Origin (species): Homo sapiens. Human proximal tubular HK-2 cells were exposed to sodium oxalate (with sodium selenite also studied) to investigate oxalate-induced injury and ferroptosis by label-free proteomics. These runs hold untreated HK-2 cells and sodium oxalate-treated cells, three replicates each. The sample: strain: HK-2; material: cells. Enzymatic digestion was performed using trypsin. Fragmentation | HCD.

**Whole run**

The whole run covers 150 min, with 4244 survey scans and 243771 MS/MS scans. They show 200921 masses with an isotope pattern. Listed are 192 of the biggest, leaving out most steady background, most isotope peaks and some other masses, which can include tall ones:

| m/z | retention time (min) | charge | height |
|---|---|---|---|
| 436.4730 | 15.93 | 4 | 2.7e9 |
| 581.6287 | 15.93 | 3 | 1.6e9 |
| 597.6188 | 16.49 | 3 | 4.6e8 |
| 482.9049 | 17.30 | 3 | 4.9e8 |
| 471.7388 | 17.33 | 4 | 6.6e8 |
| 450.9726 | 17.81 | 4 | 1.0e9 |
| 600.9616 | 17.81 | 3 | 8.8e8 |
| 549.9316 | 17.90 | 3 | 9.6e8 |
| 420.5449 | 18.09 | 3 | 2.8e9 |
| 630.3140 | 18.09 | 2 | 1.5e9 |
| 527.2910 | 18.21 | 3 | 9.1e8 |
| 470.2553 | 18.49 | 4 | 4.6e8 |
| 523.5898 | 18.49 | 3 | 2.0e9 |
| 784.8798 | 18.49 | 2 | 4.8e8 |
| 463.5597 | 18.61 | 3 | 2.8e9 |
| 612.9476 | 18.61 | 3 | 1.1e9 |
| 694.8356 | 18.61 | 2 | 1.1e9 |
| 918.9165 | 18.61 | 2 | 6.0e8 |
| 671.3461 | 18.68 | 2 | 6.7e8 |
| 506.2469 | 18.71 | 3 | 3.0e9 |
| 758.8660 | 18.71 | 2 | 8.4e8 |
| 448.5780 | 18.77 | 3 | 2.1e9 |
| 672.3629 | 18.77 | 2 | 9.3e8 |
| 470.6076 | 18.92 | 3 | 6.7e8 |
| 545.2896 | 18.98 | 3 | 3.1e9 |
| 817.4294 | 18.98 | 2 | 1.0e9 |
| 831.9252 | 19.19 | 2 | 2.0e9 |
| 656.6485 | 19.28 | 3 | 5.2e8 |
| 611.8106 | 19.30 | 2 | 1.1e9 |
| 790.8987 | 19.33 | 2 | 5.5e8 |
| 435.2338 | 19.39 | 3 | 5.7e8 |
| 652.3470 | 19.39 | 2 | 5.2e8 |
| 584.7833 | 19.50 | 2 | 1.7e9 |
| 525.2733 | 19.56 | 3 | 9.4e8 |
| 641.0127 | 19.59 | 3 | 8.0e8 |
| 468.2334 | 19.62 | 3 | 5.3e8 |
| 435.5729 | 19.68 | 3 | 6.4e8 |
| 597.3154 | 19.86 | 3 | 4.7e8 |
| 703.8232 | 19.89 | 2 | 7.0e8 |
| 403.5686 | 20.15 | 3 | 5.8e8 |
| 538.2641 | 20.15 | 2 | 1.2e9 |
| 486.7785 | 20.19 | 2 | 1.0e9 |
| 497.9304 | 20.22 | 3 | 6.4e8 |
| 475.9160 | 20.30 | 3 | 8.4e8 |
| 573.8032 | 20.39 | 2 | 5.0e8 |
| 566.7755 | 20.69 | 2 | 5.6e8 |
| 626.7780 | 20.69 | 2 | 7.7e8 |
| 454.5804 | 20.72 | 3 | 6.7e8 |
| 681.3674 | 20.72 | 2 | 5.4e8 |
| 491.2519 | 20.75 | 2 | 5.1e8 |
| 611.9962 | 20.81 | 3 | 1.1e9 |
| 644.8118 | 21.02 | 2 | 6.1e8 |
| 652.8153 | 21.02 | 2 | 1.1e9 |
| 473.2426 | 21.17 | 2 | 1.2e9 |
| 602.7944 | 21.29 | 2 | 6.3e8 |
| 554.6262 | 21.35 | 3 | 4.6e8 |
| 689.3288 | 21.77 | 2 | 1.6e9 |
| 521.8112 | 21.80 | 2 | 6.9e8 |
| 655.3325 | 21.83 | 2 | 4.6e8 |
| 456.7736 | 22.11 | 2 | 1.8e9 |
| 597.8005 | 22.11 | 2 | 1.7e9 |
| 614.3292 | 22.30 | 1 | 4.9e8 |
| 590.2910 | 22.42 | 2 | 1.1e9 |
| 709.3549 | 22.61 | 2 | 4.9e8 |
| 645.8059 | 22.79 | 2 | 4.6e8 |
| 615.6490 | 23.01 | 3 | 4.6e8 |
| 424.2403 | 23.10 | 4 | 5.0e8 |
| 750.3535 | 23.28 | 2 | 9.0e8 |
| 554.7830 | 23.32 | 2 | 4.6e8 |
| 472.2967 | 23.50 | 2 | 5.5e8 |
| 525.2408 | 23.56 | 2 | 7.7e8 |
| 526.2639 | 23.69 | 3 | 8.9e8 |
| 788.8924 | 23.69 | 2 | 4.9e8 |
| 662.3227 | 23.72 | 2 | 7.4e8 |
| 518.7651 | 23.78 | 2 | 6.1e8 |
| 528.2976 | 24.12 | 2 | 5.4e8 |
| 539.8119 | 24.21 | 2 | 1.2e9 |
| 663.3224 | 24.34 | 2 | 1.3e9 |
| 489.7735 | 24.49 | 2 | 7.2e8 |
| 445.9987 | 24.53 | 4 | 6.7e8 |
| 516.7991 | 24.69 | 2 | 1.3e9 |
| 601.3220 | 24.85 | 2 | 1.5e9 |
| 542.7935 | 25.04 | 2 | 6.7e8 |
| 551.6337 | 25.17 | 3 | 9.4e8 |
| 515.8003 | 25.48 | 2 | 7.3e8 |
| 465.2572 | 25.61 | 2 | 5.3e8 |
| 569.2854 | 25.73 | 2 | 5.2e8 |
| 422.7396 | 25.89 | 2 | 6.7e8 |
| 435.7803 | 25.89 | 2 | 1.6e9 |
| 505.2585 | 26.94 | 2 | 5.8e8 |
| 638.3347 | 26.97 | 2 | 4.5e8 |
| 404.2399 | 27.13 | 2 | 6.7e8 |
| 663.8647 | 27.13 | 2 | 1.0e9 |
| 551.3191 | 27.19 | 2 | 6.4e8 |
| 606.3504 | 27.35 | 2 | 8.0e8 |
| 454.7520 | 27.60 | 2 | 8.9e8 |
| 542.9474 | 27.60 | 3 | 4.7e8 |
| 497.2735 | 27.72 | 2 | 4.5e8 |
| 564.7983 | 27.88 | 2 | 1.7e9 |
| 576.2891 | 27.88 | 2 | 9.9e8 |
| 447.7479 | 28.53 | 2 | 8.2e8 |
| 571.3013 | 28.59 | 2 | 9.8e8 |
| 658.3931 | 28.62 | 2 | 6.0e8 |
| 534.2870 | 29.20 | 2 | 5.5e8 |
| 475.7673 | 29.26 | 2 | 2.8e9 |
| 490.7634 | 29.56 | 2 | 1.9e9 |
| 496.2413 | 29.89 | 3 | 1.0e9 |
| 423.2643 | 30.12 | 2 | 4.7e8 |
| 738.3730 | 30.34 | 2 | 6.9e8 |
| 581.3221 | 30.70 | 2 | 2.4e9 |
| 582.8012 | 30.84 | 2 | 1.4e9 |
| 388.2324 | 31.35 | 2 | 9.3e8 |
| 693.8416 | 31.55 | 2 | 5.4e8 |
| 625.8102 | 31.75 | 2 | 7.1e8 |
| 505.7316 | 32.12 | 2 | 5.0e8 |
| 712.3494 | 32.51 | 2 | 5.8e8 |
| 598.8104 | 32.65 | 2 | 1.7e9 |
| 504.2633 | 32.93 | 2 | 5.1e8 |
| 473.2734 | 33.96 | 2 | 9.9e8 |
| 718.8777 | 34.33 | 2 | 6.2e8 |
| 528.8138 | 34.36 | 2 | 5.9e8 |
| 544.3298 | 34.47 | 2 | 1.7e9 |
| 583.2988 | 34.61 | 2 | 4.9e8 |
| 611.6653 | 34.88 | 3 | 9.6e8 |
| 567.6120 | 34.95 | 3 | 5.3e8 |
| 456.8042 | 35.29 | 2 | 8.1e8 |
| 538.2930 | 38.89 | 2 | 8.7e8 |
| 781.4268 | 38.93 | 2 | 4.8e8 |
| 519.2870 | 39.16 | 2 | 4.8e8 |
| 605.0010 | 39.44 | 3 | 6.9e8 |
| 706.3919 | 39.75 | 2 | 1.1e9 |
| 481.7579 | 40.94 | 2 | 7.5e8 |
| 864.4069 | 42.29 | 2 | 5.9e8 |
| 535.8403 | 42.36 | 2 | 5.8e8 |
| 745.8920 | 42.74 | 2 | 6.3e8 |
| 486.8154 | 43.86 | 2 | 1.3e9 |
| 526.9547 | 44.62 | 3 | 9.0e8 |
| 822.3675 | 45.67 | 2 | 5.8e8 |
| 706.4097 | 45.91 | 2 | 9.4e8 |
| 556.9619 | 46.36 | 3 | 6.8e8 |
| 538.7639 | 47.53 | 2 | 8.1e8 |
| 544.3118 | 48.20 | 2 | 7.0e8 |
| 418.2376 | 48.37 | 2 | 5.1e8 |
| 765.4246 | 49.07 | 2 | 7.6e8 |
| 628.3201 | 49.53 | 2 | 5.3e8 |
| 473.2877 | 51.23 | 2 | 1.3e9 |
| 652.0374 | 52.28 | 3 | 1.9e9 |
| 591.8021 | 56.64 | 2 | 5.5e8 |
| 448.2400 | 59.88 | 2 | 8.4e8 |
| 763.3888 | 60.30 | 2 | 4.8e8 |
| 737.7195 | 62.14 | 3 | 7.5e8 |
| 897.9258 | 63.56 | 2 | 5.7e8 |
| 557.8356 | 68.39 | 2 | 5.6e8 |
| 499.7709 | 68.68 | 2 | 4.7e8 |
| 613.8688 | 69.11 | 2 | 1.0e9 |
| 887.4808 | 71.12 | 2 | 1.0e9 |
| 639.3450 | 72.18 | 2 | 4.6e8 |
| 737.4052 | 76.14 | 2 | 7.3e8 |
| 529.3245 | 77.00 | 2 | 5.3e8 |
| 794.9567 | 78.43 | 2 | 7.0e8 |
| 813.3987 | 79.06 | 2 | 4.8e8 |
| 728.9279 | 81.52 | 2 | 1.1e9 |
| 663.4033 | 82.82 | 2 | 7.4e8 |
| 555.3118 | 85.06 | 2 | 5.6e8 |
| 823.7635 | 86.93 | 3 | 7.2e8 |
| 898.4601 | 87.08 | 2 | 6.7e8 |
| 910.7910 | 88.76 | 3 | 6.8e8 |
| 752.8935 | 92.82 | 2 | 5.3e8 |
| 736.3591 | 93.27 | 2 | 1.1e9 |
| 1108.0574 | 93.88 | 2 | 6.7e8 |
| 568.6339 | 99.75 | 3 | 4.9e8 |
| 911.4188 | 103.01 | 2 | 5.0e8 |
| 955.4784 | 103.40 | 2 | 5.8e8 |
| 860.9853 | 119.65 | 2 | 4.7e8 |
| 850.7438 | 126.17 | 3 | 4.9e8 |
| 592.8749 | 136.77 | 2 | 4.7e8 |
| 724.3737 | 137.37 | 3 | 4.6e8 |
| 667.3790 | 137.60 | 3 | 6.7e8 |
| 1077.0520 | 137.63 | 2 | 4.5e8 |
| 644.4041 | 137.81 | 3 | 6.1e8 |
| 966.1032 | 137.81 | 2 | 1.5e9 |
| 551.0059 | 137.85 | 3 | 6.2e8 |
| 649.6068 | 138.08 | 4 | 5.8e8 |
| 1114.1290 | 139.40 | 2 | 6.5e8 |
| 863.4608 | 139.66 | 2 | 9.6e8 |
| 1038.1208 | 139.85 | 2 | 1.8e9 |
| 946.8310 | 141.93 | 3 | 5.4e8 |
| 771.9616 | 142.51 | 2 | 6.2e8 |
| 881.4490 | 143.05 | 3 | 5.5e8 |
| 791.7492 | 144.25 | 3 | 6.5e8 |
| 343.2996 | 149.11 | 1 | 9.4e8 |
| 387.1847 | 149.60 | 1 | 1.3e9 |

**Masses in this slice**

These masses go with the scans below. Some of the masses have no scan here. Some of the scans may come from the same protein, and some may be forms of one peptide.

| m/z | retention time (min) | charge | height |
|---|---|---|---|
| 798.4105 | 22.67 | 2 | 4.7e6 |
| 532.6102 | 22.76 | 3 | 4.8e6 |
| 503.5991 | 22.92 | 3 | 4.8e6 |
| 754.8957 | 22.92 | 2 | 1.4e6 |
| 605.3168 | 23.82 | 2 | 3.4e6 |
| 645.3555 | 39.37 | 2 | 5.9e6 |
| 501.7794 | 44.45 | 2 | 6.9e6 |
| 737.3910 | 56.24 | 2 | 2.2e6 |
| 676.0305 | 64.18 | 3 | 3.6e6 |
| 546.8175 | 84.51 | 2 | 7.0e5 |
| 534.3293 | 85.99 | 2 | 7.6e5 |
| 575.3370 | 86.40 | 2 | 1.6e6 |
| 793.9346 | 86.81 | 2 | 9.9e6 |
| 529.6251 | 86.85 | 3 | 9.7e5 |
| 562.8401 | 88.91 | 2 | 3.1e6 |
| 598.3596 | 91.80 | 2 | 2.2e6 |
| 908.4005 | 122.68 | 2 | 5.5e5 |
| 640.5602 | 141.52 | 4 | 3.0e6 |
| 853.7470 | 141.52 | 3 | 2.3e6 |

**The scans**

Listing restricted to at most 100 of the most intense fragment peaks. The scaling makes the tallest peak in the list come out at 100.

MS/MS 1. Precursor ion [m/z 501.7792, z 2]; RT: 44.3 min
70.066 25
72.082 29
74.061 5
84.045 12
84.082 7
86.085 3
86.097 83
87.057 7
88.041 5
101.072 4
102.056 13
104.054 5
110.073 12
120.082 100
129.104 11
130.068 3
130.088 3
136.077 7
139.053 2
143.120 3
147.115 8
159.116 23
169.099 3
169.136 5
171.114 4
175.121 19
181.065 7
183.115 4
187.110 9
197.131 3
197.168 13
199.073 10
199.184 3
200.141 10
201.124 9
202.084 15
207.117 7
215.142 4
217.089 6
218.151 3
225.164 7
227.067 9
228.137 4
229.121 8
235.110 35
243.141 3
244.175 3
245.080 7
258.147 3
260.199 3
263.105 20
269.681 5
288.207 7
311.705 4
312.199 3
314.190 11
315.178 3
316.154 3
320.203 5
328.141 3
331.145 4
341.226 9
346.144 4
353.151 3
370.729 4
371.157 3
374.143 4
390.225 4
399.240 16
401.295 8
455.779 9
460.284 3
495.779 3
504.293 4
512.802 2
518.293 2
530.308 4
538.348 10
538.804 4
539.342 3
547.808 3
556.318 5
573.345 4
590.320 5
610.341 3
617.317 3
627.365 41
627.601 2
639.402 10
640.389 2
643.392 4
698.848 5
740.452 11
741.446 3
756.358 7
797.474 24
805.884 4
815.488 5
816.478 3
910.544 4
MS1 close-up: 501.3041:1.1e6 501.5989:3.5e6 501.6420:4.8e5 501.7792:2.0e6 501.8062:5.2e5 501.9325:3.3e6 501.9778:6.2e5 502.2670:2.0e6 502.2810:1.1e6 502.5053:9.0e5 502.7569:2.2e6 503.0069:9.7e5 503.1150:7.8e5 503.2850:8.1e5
Assignments: 175.121 (y1 +R) | 288.207 (y2 +L) | 530.308 (y4 +NQ) | 627.365 (y5 +P) | 740.452 (y6 +L) | 370.729 (y6²⁺) | 263.105 (b2 +DF) | 399.240 (y3-NH3) | 610.341 (y5-NH3) | 88.041 (a1) | 235.110 (a2) | 70.066 (immonium P) | 84.045 (immonium Q-NH3) | 86.097 (immonium L/I) | 87.057 (immonium N) | 101.072 (immonium Q) | 120.082 (immonium F)
Best match: DFLPNQLR (95%)
Protein: Prolyl 3-hydroxylase 3 (P3H3, Q8IVL6)

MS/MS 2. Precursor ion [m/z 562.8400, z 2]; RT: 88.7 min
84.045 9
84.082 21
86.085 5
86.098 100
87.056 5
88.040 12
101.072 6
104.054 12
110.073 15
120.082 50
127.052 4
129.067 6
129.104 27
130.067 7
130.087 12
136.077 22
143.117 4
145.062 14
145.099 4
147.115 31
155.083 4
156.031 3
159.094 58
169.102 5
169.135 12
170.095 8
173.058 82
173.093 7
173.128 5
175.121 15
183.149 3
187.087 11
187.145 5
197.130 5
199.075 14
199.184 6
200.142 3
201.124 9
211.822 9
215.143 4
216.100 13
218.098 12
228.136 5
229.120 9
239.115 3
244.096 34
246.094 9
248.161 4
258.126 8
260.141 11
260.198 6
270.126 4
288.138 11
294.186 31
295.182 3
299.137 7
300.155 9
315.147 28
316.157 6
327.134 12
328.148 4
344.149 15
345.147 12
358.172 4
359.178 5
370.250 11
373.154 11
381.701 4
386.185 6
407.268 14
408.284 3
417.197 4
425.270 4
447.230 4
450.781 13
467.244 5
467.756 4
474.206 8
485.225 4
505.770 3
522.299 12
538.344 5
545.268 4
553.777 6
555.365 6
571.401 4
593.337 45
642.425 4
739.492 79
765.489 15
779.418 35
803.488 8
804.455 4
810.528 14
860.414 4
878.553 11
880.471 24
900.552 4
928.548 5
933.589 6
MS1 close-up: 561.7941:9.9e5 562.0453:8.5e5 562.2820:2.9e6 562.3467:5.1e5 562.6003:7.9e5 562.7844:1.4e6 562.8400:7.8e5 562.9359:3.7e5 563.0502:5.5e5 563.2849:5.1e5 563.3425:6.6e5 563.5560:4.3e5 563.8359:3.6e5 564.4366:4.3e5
Assignments: 175.121 (y1 +R) | 571.401 (y5) | 642.425 (y6 +A) | 739.492 (y7 +P) | 370.250 (y7²⁺) | 810.528 (y8 +A) | 129.067 (b2 +GA) | 315.147 (b3 +W) | 386.185 (b4 +A) | 101.072 (a2) | 86.098 (immonium L/I) | 159.094 (immonium W)
Best match: GAWAPAVALLR (99%)
Protein: Prolyl 3-hydroxylase 3 (P3H3, Q8IVL6)

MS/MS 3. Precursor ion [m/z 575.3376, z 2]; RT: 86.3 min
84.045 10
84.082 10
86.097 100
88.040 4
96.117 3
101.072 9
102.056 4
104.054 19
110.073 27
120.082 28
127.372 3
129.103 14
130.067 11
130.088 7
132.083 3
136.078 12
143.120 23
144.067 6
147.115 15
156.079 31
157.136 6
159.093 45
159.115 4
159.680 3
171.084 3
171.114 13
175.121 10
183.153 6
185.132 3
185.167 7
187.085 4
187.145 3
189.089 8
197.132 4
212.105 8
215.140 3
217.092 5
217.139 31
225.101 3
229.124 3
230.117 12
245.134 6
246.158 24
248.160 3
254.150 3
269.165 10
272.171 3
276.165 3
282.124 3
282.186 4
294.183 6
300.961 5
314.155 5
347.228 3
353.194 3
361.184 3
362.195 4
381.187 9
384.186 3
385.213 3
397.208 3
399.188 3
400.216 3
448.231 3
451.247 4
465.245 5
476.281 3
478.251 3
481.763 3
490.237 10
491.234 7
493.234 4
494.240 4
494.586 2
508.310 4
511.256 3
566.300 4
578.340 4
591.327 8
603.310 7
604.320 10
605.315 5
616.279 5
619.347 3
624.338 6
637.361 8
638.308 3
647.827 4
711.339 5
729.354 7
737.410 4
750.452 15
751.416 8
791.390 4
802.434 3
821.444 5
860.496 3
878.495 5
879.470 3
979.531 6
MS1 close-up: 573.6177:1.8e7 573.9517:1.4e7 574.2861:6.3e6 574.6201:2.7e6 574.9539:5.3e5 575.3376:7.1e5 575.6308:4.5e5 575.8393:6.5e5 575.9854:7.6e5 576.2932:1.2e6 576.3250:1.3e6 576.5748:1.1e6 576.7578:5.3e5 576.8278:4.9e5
Assignments: 147.115 (y1 +K) | 294.183 (y2 +F) | 508.310 (y4 +TL) | 637.361 (y5 +E) | 750.452 (y6 +I) | 878.495 (y7 +Q) | 979.531 (y8 +T) | 171.114 (b2 +GL) | 400.216 (b4 +TQ) | 129.103 (y1-H2O) | 130.088 (y1-NH3) | 619.347 (y5-H2O) | 860.496 (y7-H2O) | 481.763 (y8-NH3²⁺) | 254.150 (b3-H2O) | 624.338 (b6-H2O) | 143.120 (a2) | 84.045 (immonium E-H2O) | 84.082 (immonium K-NH3) | 86.097 (immonium L/I) | 101.072 (immonium Q) | 102.056 (immonium E) | 120.082 (immonium F)
Best match: GLTQIETLFK (99%)
Protein: Creatine kinase B-type (CKB, P12277)

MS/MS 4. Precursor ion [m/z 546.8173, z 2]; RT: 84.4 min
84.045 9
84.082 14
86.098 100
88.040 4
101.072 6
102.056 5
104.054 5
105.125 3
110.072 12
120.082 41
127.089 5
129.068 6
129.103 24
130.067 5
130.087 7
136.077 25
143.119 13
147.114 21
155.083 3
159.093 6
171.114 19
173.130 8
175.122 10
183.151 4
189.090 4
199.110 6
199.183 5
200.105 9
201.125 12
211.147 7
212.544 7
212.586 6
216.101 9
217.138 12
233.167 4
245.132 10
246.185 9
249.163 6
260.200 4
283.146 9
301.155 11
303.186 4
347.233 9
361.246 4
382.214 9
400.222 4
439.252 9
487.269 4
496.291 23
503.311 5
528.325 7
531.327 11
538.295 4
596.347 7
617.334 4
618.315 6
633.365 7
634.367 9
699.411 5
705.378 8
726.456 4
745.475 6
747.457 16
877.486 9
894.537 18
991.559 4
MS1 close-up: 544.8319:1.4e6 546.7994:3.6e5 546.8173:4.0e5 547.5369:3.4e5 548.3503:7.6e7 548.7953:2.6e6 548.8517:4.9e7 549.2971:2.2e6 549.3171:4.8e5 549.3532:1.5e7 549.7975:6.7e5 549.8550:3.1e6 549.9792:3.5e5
Assignments: 147.114 (y1 +K) | 260.200 (y2 +L) | 361.246 (y3 +T) | 634.367 (y5 +C(+57.02)L) | 747.457 (y6 +L) | 496.291 (y8²⁺ +PF) | 199.110 (b2 +TP) | 129.103 (y1-H2O) | 130.087 (y1-NH3) | 617.334 (y5-NH3) | 877.486 (y7-NH3) | 439.252 (y7-NH3²⁺) | 171.114 (a2) | 538.295 (p-NH3²⁺) | 217.138 (int(PF-CO)) | 245.132 (int(PF)) | 84.082 (immonium K-NH3) | 86.098 (immonium L/I) | 120.082 (immonium F)
Best match: TPFLC(+57.02)LTLK (99%)
Protein: Pre-mRNA-splicing factor 38A (PRPF38A, Q8NAV1)

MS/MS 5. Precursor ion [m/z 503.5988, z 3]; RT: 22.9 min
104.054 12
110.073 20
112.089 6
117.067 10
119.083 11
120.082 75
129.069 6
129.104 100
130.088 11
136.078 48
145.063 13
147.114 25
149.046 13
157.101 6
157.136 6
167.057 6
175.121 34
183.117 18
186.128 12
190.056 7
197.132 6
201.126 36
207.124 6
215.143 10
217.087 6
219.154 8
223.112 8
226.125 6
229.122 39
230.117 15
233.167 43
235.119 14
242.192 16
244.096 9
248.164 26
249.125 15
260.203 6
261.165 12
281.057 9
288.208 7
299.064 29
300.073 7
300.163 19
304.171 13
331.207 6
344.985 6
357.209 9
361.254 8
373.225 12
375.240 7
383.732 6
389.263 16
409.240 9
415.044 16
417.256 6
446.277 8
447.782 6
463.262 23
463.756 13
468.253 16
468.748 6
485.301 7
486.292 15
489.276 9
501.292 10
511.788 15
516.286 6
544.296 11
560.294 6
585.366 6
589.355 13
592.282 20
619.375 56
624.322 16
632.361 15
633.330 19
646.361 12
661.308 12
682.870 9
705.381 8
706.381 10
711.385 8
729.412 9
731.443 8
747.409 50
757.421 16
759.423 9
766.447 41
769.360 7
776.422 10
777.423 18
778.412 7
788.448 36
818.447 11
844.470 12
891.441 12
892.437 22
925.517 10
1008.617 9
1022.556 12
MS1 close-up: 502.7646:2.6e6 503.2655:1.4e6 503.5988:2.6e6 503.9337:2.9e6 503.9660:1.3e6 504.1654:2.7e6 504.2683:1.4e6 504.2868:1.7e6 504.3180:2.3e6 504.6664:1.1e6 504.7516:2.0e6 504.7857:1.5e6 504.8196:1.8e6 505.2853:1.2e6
Assignments: 175.121 (y1 +R) | 375.240 (y3 +VT) | 446.277 (y4 +A) | 632.361 (y5 +W) | 788.448 (y7 +GV) | 925.517 (y8 +H) | 463.262 (y8²⁺) | 1022.556 (y9 +P) | 511.788 (y9²⁺) | 633.330 (y11²⁺ +EN) | 682.870 (y12²⁺ +V) | 711.385 (y13²⁺ +G) | 145.063 (b2 +SG) | 357.209 (y6-H2O²⁺) | 560.294 (y10-NH3²⁺) | 624.322 (y11-H2O²⁺) | 226.125 (b3-H2O) | 117.067 (a2) | 110.073 (immonium H) | 112.089 (immonium R-NH3)
Best match: SGVENPHGVWAVTR (99%)
Protein: Prolyl 3-hydroxylase 3 (P3H3, Q8IVL6)

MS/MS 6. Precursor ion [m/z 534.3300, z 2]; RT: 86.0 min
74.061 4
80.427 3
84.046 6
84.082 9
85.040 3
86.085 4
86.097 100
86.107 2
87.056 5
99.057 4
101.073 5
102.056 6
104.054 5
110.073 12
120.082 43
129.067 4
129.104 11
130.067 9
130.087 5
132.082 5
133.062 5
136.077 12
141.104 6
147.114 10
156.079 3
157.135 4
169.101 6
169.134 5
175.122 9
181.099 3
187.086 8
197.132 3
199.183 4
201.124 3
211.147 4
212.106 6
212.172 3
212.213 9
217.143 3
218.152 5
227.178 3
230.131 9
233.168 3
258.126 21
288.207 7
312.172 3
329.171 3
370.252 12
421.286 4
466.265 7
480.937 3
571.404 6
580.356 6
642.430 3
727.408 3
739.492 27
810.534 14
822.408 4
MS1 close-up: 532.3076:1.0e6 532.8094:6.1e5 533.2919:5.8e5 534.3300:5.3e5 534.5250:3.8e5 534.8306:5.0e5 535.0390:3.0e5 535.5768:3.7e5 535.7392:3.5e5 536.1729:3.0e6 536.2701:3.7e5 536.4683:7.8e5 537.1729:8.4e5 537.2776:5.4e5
Compared with scan 2, this peptide measures about 57.02 Da lighter. Recurring here: scan 2's y1, y5, y6, y7, y7²⁺ and y8. Shifted by that mass: scan 2's b3 to 258.126 (b2 here), b4 to 329.171 (b3 here).
Assignments: 175.122 (y1 +R) | 288.207 (y2 +L) | 571.404 (y5 +VAL) | 642.430 (y6 +A) | 739.492 (y7 +P) | 370.252 (y7²⁺) | 810.534 (y8 +A) | 258.126 (b2 +AW) | 329.171 (b3 +A) | 230.131 (a2) | 141.104 (int(AP-CO)) | 169.101 (int(AP)) | 199.183 (int(LL-CO)) | 227.178 (int(LL)) | 86.097 (immonium L/I)
Best match: AWAPAVALLR (99%)
Protein: Prolyl 3-hydroxylase 3 (P3H3, Q8IVL6)

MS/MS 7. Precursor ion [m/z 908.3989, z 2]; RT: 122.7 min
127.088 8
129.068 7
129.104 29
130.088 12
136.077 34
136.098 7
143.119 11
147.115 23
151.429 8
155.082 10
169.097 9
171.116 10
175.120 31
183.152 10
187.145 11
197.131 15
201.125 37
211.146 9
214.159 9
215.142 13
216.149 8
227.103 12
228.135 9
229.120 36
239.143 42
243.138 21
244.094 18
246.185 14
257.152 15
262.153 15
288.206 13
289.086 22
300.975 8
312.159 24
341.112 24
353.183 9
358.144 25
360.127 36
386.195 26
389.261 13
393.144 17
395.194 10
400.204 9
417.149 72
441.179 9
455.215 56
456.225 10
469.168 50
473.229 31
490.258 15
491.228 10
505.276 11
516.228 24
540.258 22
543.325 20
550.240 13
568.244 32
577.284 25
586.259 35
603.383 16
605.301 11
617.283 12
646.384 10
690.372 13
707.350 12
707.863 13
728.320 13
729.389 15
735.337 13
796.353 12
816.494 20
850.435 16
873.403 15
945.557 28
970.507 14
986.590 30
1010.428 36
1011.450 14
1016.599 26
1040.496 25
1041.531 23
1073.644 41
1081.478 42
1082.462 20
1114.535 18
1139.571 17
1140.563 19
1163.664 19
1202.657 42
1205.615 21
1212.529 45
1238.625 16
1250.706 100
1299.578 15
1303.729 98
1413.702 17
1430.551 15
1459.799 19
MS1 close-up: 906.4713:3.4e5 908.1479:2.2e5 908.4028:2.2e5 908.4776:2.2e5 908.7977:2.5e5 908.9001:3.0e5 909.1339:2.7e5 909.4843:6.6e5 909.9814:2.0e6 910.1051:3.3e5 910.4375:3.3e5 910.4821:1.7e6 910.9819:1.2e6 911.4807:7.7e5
Assignments: 147.115 (y1 +K) | 246.185 (y2 +V) | 490.258 (y4 +DE) | 577.284 (y5 +S) | 690.372 (y6 +L) | 1010.428 (y8 +C(+57.02)C(+57.02)) | 1081.478 (y9 +A) | 1212.529 (y10 +M) | 1430.551 (y12 +SM) | 257.152 (b2 +(+42.01)-TL) | 386.195 (b3 +E) | 473.229 (b4 +S) | 129.104 (y1-H2O) | 130.088 (y1-NH3) | 239.143 (b2-H2O) | 455.215 (b4-H2O) | 586.259 (b5-H2O)
Best match: (+42.01)-TLESMMAC(+57.02)C(+57.02)LSDEVK (99%)
Protein: Guanine nucleotide-binding protein subunit alpha-11 (GNA11, P29992)

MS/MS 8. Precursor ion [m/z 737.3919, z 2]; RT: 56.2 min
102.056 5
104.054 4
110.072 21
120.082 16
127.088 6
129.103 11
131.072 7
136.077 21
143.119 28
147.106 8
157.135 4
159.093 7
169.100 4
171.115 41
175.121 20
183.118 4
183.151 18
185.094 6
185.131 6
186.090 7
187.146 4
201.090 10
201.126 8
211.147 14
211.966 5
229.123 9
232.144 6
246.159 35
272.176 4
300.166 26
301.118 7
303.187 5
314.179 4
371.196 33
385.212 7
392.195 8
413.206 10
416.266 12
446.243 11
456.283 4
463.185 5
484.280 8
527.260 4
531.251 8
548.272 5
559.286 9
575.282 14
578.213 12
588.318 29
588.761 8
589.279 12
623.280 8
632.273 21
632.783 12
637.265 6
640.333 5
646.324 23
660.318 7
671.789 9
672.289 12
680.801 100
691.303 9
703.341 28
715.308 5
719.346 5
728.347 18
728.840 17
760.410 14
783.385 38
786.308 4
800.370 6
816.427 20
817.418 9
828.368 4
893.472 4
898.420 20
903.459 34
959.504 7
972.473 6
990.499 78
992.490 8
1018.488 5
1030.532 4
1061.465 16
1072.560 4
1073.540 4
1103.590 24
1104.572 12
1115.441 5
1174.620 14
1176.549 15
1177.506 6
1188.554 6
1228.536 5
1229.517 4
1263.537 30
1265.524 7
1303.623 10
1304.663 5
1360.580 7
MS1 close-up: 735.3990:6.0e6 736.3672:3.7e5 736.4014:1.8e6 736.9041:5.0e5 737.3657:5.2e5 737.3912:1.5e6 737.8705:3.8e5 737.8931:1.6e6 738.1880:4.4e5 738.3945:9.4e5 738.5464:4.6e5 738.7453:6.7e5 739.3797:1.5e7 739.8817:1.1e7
Assignments: 175.121 (y1 +R) | 232.144 (y2 +G) | 303.187 (y3 +A) | 416.266 (y4 +L) | 588.318 (y6 +GD) | 703.341 (y7 +D) | 816.427 (y8 +L) | 903.459 (y9 +S) | 990.499 (y10 +S) | 1103.590 (y11 +L) | 1174.620 (y12 +A) | 171.115 (b2 +AV) | 371.196 (b4 +EA) | 484.280 (b5 +L) | 972.473 (y10-H2O) | 640.333 (b7-H2O) | 143.119 (a2) | 102.056 (immonium E)
Best match: AVEALSSLDGDLAGR (99%)
Protein: Creatine kinase B-type (CKB, P12277)

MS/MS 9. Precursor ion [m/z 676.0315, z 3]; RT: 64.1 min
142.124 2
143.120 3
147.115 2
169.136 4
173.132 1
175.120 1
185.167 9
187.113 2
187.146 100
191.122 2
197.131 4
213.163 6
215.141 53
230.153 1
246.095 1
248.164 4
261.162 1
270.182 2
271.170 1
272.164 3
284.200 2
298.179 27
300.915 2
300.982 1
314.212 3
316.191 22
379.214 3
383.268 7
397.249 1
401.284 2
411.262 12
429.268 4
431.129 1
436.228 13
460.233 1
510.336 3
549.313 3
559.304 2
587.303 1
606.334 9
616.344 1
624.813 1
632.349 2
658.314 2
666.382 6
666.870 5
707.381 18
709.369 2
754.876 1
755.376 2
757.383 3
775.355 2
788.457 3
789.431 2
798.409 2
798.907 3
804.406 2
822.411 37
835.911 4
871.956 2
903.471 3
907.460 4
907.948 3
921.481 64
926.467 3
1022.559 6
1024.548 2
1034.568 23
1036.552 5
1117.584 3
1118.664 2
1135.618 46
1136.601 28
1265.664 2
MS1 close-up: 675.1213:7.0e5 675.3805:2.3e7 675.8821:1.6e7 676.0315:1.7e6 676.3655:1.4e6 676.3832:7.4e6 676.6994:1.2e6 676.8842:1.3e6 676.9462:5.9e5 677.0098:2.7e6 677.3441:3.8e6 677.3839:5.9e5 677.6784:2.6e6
Compared with scan 5, this peptide measures about 517.30 Da heavier. The peaks in common include that scan's y1, y5, y7 and y9.
Assignments: 175.120 (y1 +R) | 632.349 (y5) | 788.457 (y7 +GV) | 1022.559 (y9 +PH) | 1136.601 (y10 +N) | 1265.664 (y11 +E) | 754.876 (y14²⁺ +SGV) | 798.409 (y15²⁺ +S) | 871.956 (y16²⁺ +F) | 907.460 (y17²⁺ +A) | 213.163 (b2 +LV) | 284.200 (b3 +A) | 926.467 (b18²⁺) | 624.813 (y11-NH3²⁺) | 185.167 (a2) | 755.376 (y14²⁺ M+1) | 798.907 (y15²⁺ M+1)
Best match: LVAFSSGVENPHGVWAVTR (90%)
Protein: Prolyl 3-hydroxylase 3 (P3H3, Q8IVL6)
Further peaks fit a co-eluting peptide: TLTIVDTGIGMTK [z=2] - 147.115 (y1) | 215.141 (b2) | 248.164 (y2) | 316.191 (b3) | 436.228 (y4) | 549.313 (y5) | 606.334 (y6) | 707.381 (y7) | 822.411 (y8) | 921.481 (y9) | 1034.568 (y10)

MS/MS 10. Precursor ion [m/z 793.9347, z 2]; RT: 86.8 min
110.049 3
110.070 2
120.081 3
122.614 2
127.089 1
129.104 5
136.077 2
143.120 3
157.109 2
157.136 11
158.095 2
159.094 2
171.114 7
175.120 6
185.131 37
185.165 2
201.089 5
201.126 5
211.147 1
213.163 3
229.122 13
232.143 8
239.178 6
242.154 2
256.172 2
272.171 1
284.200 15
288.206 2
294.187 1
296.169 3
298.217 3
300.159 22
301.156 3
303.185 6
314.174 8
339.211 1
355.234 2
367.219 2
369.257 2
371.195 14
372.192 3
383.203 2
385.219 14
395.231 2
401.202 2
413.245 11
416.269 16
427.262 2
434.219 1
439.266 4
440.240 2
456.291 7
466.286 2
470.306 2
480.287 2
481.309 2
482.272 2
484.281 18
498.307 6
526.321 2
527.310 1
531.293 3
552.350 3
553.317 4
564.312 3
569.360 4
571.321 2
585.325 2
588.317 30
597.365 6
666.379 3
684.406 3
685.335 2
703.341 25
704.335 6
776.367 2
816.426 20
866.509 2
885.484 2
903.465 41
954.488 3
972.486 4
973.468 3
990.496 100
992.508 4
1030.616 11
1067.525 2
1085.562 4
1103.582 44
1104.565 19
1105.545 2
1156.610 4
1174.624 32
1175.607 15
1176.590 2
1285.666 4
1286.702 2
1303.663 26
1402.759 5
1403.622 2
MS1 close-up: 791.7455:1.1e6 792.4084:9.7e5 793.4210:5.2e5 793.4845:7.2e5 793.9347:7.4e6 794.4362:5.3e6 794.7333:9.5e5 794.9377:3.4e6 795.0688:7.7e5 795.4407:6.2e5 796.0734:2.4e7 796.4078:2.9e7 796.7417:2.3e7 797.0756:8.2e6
Against scan 8, this peptide measures about 113.09 Da heavier. Shared peaks include scan 8's y4, y6, y7, y8, y9, y10, y11 and y12. Shifted by that mass: that scan's b2 to 284.200 (b3 here), b4 to 484.281 (b5 here), b5 to 597.365 (b6 here).
Assignments: 175.120 (y1 +R) | 232.143 (y2 +G) | 303.185 (y3 +A) | 416.269 (y4 +L) | 531.293 (y5 +D) | 588.317 (y6 +G) | 703.341 (y7 +D) | 816.426 (y8 +L) | 903.465 (y9 +S) | 990.496 (y10 +S) | 1103.582 (y11 +L) | 1174.624 (y12 +A) | 1303.663 (y13 +E) | 185.131 (b2 +LA) | 284.200 (b3 +V) | 413.245 (b4 +E) | 484.281 (b5 +A) | 597.365 (b6 +L) | 684.406 (b7 +S) | 157.109 (y1-H2O) | 158.095 (y1-NH3) | 685.335 (y7-H2O) | 972.486 (y10-H2O) | 973.468 (y10-NH3) | 1085.562 (y11-H2O) | 1156.610 (y12-H2O) | 1285.666 (y13-H2O) | 395.231 (b4-H2O) | 866.509 (b9-H2O) | 157.136 (a2) | 143.120 (int(AV-CO)) | 171.114 (int(AV)) | 201.089 (int(EA)) | 201.126 (int(LS)) | 229.122 (int(VE)) | 242.154 (int(LAG)) | 300.159 (int(AVE)) | 314.174 (int(EAL)) | 371.195 (int(AVEA))
Best match: LAVEALSSLDGDLAGR (99%)
Protein: Creatine kinase B-type (CKB, P12277)

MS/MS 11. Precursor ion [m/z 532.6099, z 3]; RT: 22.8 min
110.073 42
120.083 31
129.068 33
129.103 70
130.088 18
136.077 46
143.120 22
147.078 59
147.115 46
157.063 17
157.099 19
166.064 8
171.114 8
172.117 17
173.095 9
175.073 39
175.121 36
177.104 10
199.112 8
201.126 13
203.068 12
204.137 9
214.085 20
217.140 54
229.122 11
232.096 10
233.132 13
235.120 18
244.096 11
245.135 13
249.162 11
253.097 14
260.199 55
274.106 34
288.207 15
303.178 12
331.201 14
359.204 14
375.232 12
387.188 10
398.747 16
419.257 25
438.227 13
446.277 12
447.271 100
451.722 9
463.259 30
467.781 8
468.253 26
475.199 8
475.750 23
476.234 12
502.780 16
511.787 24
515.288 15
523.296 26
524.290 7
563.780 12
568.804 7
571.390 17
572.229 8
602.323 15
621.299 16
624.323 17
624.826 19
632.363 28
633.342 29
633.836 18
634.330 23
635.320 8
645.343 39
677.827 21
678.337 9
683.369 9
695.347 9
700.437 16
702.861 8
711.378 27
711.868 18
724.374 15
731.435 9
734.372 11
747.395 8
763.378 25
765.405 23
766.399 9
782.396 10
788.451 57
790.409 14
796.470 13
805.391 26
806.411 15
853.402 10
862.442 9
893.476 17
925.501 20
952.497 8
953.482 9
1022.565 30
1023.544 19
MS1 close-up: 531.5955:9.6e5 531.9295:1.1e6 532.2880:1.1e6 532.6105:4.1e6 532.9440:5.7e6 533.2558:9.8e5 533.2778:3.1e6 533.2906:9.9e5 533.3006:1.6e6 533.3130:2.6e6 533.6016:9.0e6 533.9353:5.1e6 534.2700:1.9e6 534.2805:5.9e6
Compared with scan 5, this peptide measures about 87.03 Da heavier. Recurring here: scan 5's y4, y5, y7, y8, y8²⁺, y9, y9²⁺ and y13²⁺. Moved by the same mass: scan 5's b2 to 232.096 (b3 here).
Assignments: 175.121 (y1 +R) | 446.277 (y4 +AVT) | 632.363 (y5 +W) | 731.435 (y6 +V) | 788.451 (y7 +G) | 925.501 (y8 +H) | 463.259 (y8²⁺) | 1022.565 (y9 +P) | 511.787 (y9²⁺) | 568.804 (y10²⁺ +N) | 711.378 (y13²⁺ +GVE) | 175.073 (b2 +SS) | 232.096 (b3 +G) | 502.780 (y9-H2O²⁺) | 624.323 (y11-H2O²⁺) | 624.826 (y11-NH3²⁺) | 702.861 (y13-NH3²⁺) | 157.063 (b2-H2O) | 214.085 (b3-H2O) | 147.078 (a2) | 110.073 (immonium H)
Best match: SSGVENPHGVWAVTR (99%)
Protein: Prolyl 3-hydroxylase 3 (P3H3, Q8IVL6)

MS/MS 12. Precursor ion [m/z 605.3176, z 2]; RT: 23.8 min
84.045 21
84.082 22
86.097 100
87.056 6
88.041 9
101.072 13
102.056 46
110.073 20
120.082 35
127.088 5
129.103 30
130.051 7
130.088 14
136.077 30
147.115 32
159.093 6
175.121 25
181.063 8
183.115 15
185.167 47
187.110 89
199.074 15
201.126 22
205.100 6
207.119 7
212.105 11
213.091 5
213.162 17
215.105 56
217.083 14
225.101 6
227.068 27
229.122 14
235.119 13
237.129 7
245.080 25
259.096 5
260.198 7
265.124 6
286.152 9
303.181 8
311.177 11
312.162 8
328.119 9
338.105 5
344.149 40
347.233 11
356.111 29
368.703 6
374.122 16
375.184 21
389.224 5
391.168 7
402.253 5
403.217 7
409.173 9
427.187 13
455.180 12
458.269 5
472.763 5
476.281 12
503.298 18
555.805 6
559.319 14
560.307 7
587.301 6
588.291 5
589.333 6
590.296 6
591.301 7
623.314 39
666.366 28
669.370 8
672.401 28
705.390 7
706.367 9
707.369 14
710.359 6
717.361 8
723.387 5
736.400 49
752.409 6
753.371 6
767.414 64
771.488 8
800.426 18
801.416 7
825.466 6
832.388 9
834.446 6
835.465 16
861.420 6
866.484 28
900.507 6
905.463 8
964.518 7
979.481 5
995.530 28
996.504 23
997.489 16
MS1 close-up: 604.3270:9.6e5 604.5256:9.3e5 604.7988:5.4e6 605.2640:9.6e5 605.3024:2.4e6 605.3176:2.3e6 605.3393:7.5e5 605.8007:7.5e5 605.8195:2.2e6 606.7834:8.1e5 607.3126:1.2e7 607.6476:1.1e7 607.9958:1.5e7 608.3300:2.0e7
Assignments: 175.121 (y1 +R) | 303.181 (y2 +Q) | 402.253 (y3 +V) | 503.298 (y4 +T) | 666.366 (y5 +Y) | 767.414 (y6 +T) | 866.484 (y7 +V) | 995.530 (y8 +E) | 215.105 (b2 +DV) | 344.149 (b3 +E) | 286.152 (y2-NH3) | 88.041 (a1) | 187.110 (a2) | 84.045 (immonium E-H2O) | 101.072 (immonium Q) | 102.056 (immonium E) | 136.077 (immonium Y)
Best match: DVEVTYTVQR (99%)
Protein: Thimet oligopeptidase (THOP1, P52888)

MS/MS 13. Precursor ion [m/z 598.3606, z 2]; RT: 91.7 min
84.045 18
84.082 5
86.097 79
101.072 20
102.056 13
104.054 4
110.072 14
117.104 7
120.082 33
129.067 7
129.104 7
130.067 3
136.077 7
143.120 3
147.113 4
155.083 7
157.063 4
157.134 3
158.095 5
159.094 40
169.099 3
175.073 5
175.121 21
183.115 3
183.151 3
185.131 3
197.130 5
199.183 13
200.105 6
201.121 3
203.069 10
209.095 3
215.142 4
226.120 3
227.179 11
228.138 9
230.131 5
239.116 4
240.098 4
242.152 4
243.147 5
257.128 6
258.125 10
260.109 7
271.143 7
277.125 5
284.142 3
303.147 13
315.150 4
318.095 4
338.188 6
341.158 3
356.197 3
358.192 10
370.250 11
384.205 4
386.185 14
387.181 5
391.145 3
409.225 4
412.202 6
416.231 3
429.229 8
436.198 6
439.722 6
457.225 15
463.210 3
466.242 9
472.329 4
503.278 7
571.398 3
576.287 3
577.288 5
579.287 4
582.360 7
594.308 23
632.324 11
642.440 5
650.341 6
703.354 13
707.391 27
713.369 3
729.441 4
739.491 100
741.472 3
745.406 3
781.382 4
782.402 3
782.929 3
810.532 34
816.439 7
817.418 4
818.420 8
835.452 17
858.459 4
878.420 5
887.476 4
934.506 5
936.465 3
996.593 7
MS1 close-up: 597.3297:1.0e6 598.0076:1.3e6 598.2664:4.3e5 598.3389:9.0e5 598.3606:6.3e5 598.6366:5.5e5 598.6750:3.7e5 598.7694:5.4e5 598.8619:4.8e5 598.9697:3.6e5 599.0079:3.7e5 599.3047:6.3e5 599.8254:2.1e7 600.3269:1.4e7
Against scan 2, this peptide measures about 71.04 Da heavier. The peaks in common include that scan's y1, y5, y6, y7, y7²⁺ and y8. Shifted by that mass: that scan's b2 to 200.105 (b3 here), b3 to 386.185 (b4 here), b4 to 457.225 (b5 here).
Assignments: 175.121 (y1 +R) | 472.329 (y4 +ALL) | 571.398 (y5 +V) | 642.440 (y6 +A) | 739.491 (y7 +P) | 370.250 (y7²⁺) | 810.532 (y8 +A) | 129.067 (b2 +AG) | 200.105 (b3 +A) | 386.185 (b4 +W) | 457.225 (b5 +A) | 158.095 (y1-NH3) | 101.072 (a2) | 358.192 (a4) | 429.229 (a5) | 242.152 (int(AVA)) | 315.150 (int(GAW)) | 86.097 (immonium L/I) | 159.094 (immonium W)
Best match: AGAWAPAVALLR (99%)
Protein: Prolyl 3-hydroxylase 3 (P3H3, Q8IVL6)

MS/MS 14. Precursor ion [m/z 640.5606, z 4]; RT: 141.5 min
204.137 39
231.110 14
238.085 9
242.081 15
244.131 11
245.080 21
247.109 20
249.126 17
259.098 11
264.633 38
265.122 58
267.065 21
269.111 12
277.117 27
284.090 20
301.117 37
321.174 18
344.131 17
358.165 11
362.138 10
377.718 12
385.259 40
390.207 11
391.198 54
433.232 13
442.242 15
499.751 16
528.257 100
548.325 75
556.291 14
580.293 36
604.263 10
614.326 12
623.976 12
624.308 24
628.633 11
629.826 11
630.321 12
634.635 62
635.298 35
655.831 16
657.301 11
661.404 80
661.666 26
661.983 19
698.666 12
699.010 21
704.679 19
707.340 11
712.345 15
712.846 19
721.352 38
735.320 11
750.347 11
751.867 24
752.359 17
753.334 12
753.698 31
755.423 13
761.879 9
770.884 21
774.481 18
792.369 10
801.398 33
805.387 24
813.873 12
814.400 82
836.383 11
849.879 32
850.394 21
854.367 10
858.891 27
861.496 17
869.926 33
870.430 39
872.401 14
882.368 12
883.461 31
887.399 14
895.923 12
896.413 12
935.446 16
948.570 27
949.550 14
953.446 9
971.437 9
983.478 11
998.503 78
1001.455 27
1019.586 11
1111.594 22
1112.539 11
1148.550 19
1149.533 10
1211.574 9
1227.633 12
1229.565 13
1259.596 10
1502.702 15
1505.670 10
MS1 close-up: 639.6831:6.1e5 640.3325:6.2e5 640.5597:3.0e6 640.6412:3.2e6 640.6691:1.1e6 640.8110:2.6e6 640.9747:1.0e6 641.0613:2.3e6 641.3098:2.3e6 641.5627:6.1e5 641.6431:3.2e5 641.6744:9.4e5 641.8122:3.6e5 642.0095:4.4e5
Assignments: 391.198 (y3 +SER) | 528.257 (y4 +H) | 264.633 (y4²⁺) | 321.174 (y5²⁺ +L) | 377.718 (y6²⁺ +L) | 883.461 (y7 +E) | 442.242 (y7²⁺) | 998.503 (y8 +D) | 499.751 (y8²⁺) | 1111.594 (y9 +I) | 556.291 (y9²⁺) | 629.826 (y10²⁺ +F) | 1502.702 (y12 +DE) | 751.867 (y12²⁺) | 801.398 (y13²⁺ +V) | 869.926 (y14²⁺ +H) | 580.293 (y14³⁺) | 935.446 (y15²⁺ +M) | 623.976 (y15³⁺) | 661.666 (y16³⁺ +L) | 704.679 (y17³⁺ +E) | 753.698 (y18³⁺ +F) | 301.117 (b3 +NGE) | 624.308 (y5-NH3) | 433.232 (y7-H2O²⁺) | 983.478 (y16-NH3²⁺) | 284.090 (b3-NH3) | 358.165 (int(IDE)) | 390.207 (int(FEL)) | 870.430 (y14²⁺ M+1)
Best match: NGEFELMHVDEFIDELLHSER (99%)
Protein: Pre-mRNA-splicing factor 38A (PRPF38A, Q8NAV1)

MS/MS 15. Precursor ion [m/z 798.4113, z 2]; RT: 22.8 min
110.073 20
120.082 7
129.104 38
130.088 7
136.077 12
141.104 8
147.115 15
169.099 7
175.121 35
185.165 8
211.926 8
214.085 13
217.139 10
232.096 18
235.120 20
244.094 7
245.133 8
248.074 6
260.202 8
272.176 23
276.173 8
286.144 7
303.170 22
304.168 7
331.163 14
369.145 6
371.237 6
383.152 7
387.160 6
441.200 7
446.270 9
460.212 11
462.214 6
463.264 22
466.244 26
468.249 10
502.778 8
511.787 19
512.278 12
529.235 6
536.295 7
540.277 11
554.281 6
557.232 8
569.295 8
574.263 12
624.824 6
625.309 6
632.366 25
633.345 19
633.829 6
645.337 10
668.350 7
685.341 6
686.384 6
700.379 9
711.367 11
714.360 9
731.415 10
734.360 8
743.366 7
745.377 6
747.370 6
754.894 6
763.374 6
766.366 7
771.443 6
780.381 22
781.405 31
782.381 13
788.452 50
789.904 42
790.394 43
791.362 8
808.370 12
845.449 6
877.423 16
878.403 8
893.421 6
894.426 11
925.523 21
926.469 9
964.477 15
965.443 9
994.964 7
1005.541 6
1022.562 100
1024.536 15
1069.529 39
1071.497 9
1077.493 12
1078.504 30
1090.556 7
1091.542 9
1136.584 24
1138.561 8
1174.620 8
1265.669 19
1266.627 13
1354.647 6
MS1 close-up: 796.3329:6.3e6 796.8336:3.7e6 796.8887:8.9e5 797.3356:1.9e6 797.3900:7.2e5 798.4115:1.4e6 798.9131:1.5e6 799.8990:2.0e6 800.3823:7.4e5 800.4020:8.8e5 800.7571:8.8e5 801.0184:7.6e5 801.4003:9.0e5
The same neutral mass as scan 11, in a different charge state and at about the same time. The peaks in common include scan 11's y4, y5, y7, y8, y8²⁺, y9, y9²⁺ and y13²⁺.
Assignments: 175.121 (y1 +R) | 276.173 (y2 +T) | 446.270 (y4 +AV) | 632.366 (y5 +W) | 731.415 (y6 +V) | 788.452 (y7 +G) | 925.523 (y8 +H) | 463.264 (y8²⁺) | 1022.562 (y9 +P) | 511.787 (y9²⁺) | 1136.584 (y10 +N) | 1265.669 (y11 +E) | 711.367 (y13²⁺ +GV) | 754.894 (y14²⁺ +S) | 232.096 (b3 +SSG) | 331.163 (b4 +V) | 460.212 (b5 +E) | 574.263 (b6 +N) | 808.370 (b8 +PH) | 964.477 (b10 +GV) | 1005.541 (y9-NH3) | 502.778 (y9-H2O²⁺) | 624.824 (y11-NH3²⁺) | 214.085 (b3-H2O) | 557.232 (b6-NH3) | 303.170 (a4) | 789.904 (p-NH3²⁺) | 286.144 (int(GVE)) | 110.073 (immonium H)
Best match: SSGVENPHGVWAVTR (99%)
Protein: Prolyl 3-hydroxylase 3 (P3H3, Q8IVL6)

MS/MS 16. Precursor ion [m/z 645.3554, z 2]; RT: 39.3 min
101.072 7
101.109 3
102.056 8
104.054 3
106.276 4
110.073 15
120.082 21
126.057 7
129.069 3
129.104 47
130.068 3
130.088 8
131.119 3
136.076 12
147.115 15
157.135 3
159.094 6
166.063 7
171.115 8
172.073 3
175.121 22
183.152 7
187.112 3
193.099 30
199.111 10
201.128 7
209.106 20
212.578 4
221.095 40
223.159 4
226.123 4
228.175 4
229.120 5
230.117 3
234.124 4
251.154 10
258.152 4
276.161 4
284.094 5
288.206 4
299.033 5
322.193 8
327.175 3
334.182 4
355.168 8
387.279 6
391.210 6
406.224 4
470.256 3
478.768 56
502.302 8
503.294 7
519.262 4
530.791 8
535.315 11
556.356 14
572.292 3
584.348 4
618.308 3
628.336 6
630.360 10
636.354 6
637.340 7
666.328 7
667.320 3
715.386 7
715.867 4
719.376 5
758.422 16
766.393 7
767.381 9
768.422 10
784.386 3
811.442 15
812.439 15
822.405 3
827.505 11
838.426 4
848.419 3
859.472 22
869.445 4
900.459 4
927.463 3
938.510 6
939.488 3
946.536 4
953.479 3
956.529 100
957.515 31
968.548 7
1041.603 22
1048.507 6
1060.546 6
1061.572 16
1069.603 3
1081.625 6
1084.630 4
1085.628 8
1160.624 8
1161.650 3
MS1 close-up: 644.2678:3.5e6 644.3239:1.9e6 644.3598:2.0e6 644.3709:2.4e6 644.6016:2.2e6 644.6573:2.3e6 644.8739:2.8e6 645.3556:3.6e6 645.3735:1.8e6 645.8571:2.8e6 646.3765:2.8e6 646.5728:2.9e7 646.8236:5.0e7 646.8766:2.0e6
Assignments: 175.121 (y1 +R) | 288.206 (y2 +L) | 387.279 (y3 +V) | 502.302 (y4 +D) | 630.360 (y5 +Q) | 758.422 (y6 +Q) | 859.472 (y7 +T) | 956.529 (y8 +P) | 478.768 (y8²⁺) | 1069.603 (y9 +L) | 535.315 (y9²⁺) | 221.095 (b2 +GY) | 334.182 (b3 +L) | 938.510 (y8-H2O) | 939.488 (y8-NH3) | 470.256 (y8-NH3²⁺) | 193.099 (a2) | 636.354 (p-H2O²⁺) | 101.072 (immonium Q) | 136.076 (immonium Y)
Best match: GYLPTQQDVLR (99%)
Protein: Guanine nucleotide-binding protein subunit alpha-11 (GNA11, P29992)

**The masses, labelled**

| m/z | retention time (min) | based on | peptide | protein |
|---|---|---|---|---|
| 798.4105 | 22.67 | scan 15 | SSGVENPHGVWAVTR | P3H3 |
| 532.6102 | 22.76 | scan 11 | SSGVENPHGVWAVTR | P3H3 |
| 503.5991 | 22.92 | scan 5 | SGVENPHGVWAVTR | P3H3 |
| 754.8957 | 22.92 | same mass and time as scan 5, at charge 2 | SGVENPHGVWAVTR | P3H3 |
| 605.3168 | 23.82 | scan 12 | DVEVTYTVQR | THOP1 |
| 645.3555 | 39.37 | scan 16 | GYLPTQQDVLR | GNA11 |
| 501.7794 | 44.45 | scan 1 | DFLPNQLR | P3H3 |
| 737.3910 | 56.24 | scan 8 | AVEALSSLDGDLAGR | CKB |
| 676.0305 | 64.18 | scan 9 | LVAFSSGVENPHGVWAVTR | P3H3 |
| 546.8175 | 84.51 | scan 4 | TPFLC(+57.02)LTLK | PRPF38A |
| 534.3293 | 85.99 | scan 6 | AWAPAVALLR | P3H3 |
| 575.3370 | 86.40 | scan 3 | GLTQIETLFK | CKB |
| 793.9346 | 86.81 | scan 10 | LAVEALSSLDGDLAGR | CKB |
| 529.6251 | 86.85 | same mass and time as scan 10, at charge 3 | LAVEALSSLDGDLAGR | CKB |
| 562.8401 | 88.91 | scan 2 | GAWAPAVALLR | P3H3 |
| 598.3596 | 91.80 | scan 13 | AGAWAPAVALLR | P3H3 |
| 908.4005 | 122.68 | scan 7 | (+42.01)-TLESMMAC(+57.02)C(+57.02)LSDEVK | GNA11 |
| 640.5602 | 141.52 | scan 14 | NGEFELMHVDEFIDELLHSER | PRPF38A |
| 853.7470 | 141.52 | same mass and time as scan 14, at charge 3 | NGEFELMHVDEFIDELLHSER | PRPF38A |

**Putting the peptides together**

- Scans 1, 2, 5, 6, 9, 11, 13 and 15: 7 peptides of Prolyl 3-hydroxylase 3 (P3H3, Q8IVL6). These scans cover residues 50-61, 313-320 and 645-663 of its 736 residues.
- Scans 3, 8 and 10: 3 peptides of Creatine kinase B-type (CKB, P12277). These scans cover residues 157-172 and 256-265 of its 381 residues.
- Scans 4 and 14: 2 peptides of Pre-mRNA-splicing factor 38A (PRPF38A, Q8NAV1). These scans cover residues 68-76 and 136-156 of its 312 residues.
- Scans 7 and 16: 2 peptides of Guanine nucleotide-binding protein subunit alpha-11 (GNA11, P29992). These scans cover residues 2-16 and 171-181 of its 359 residues.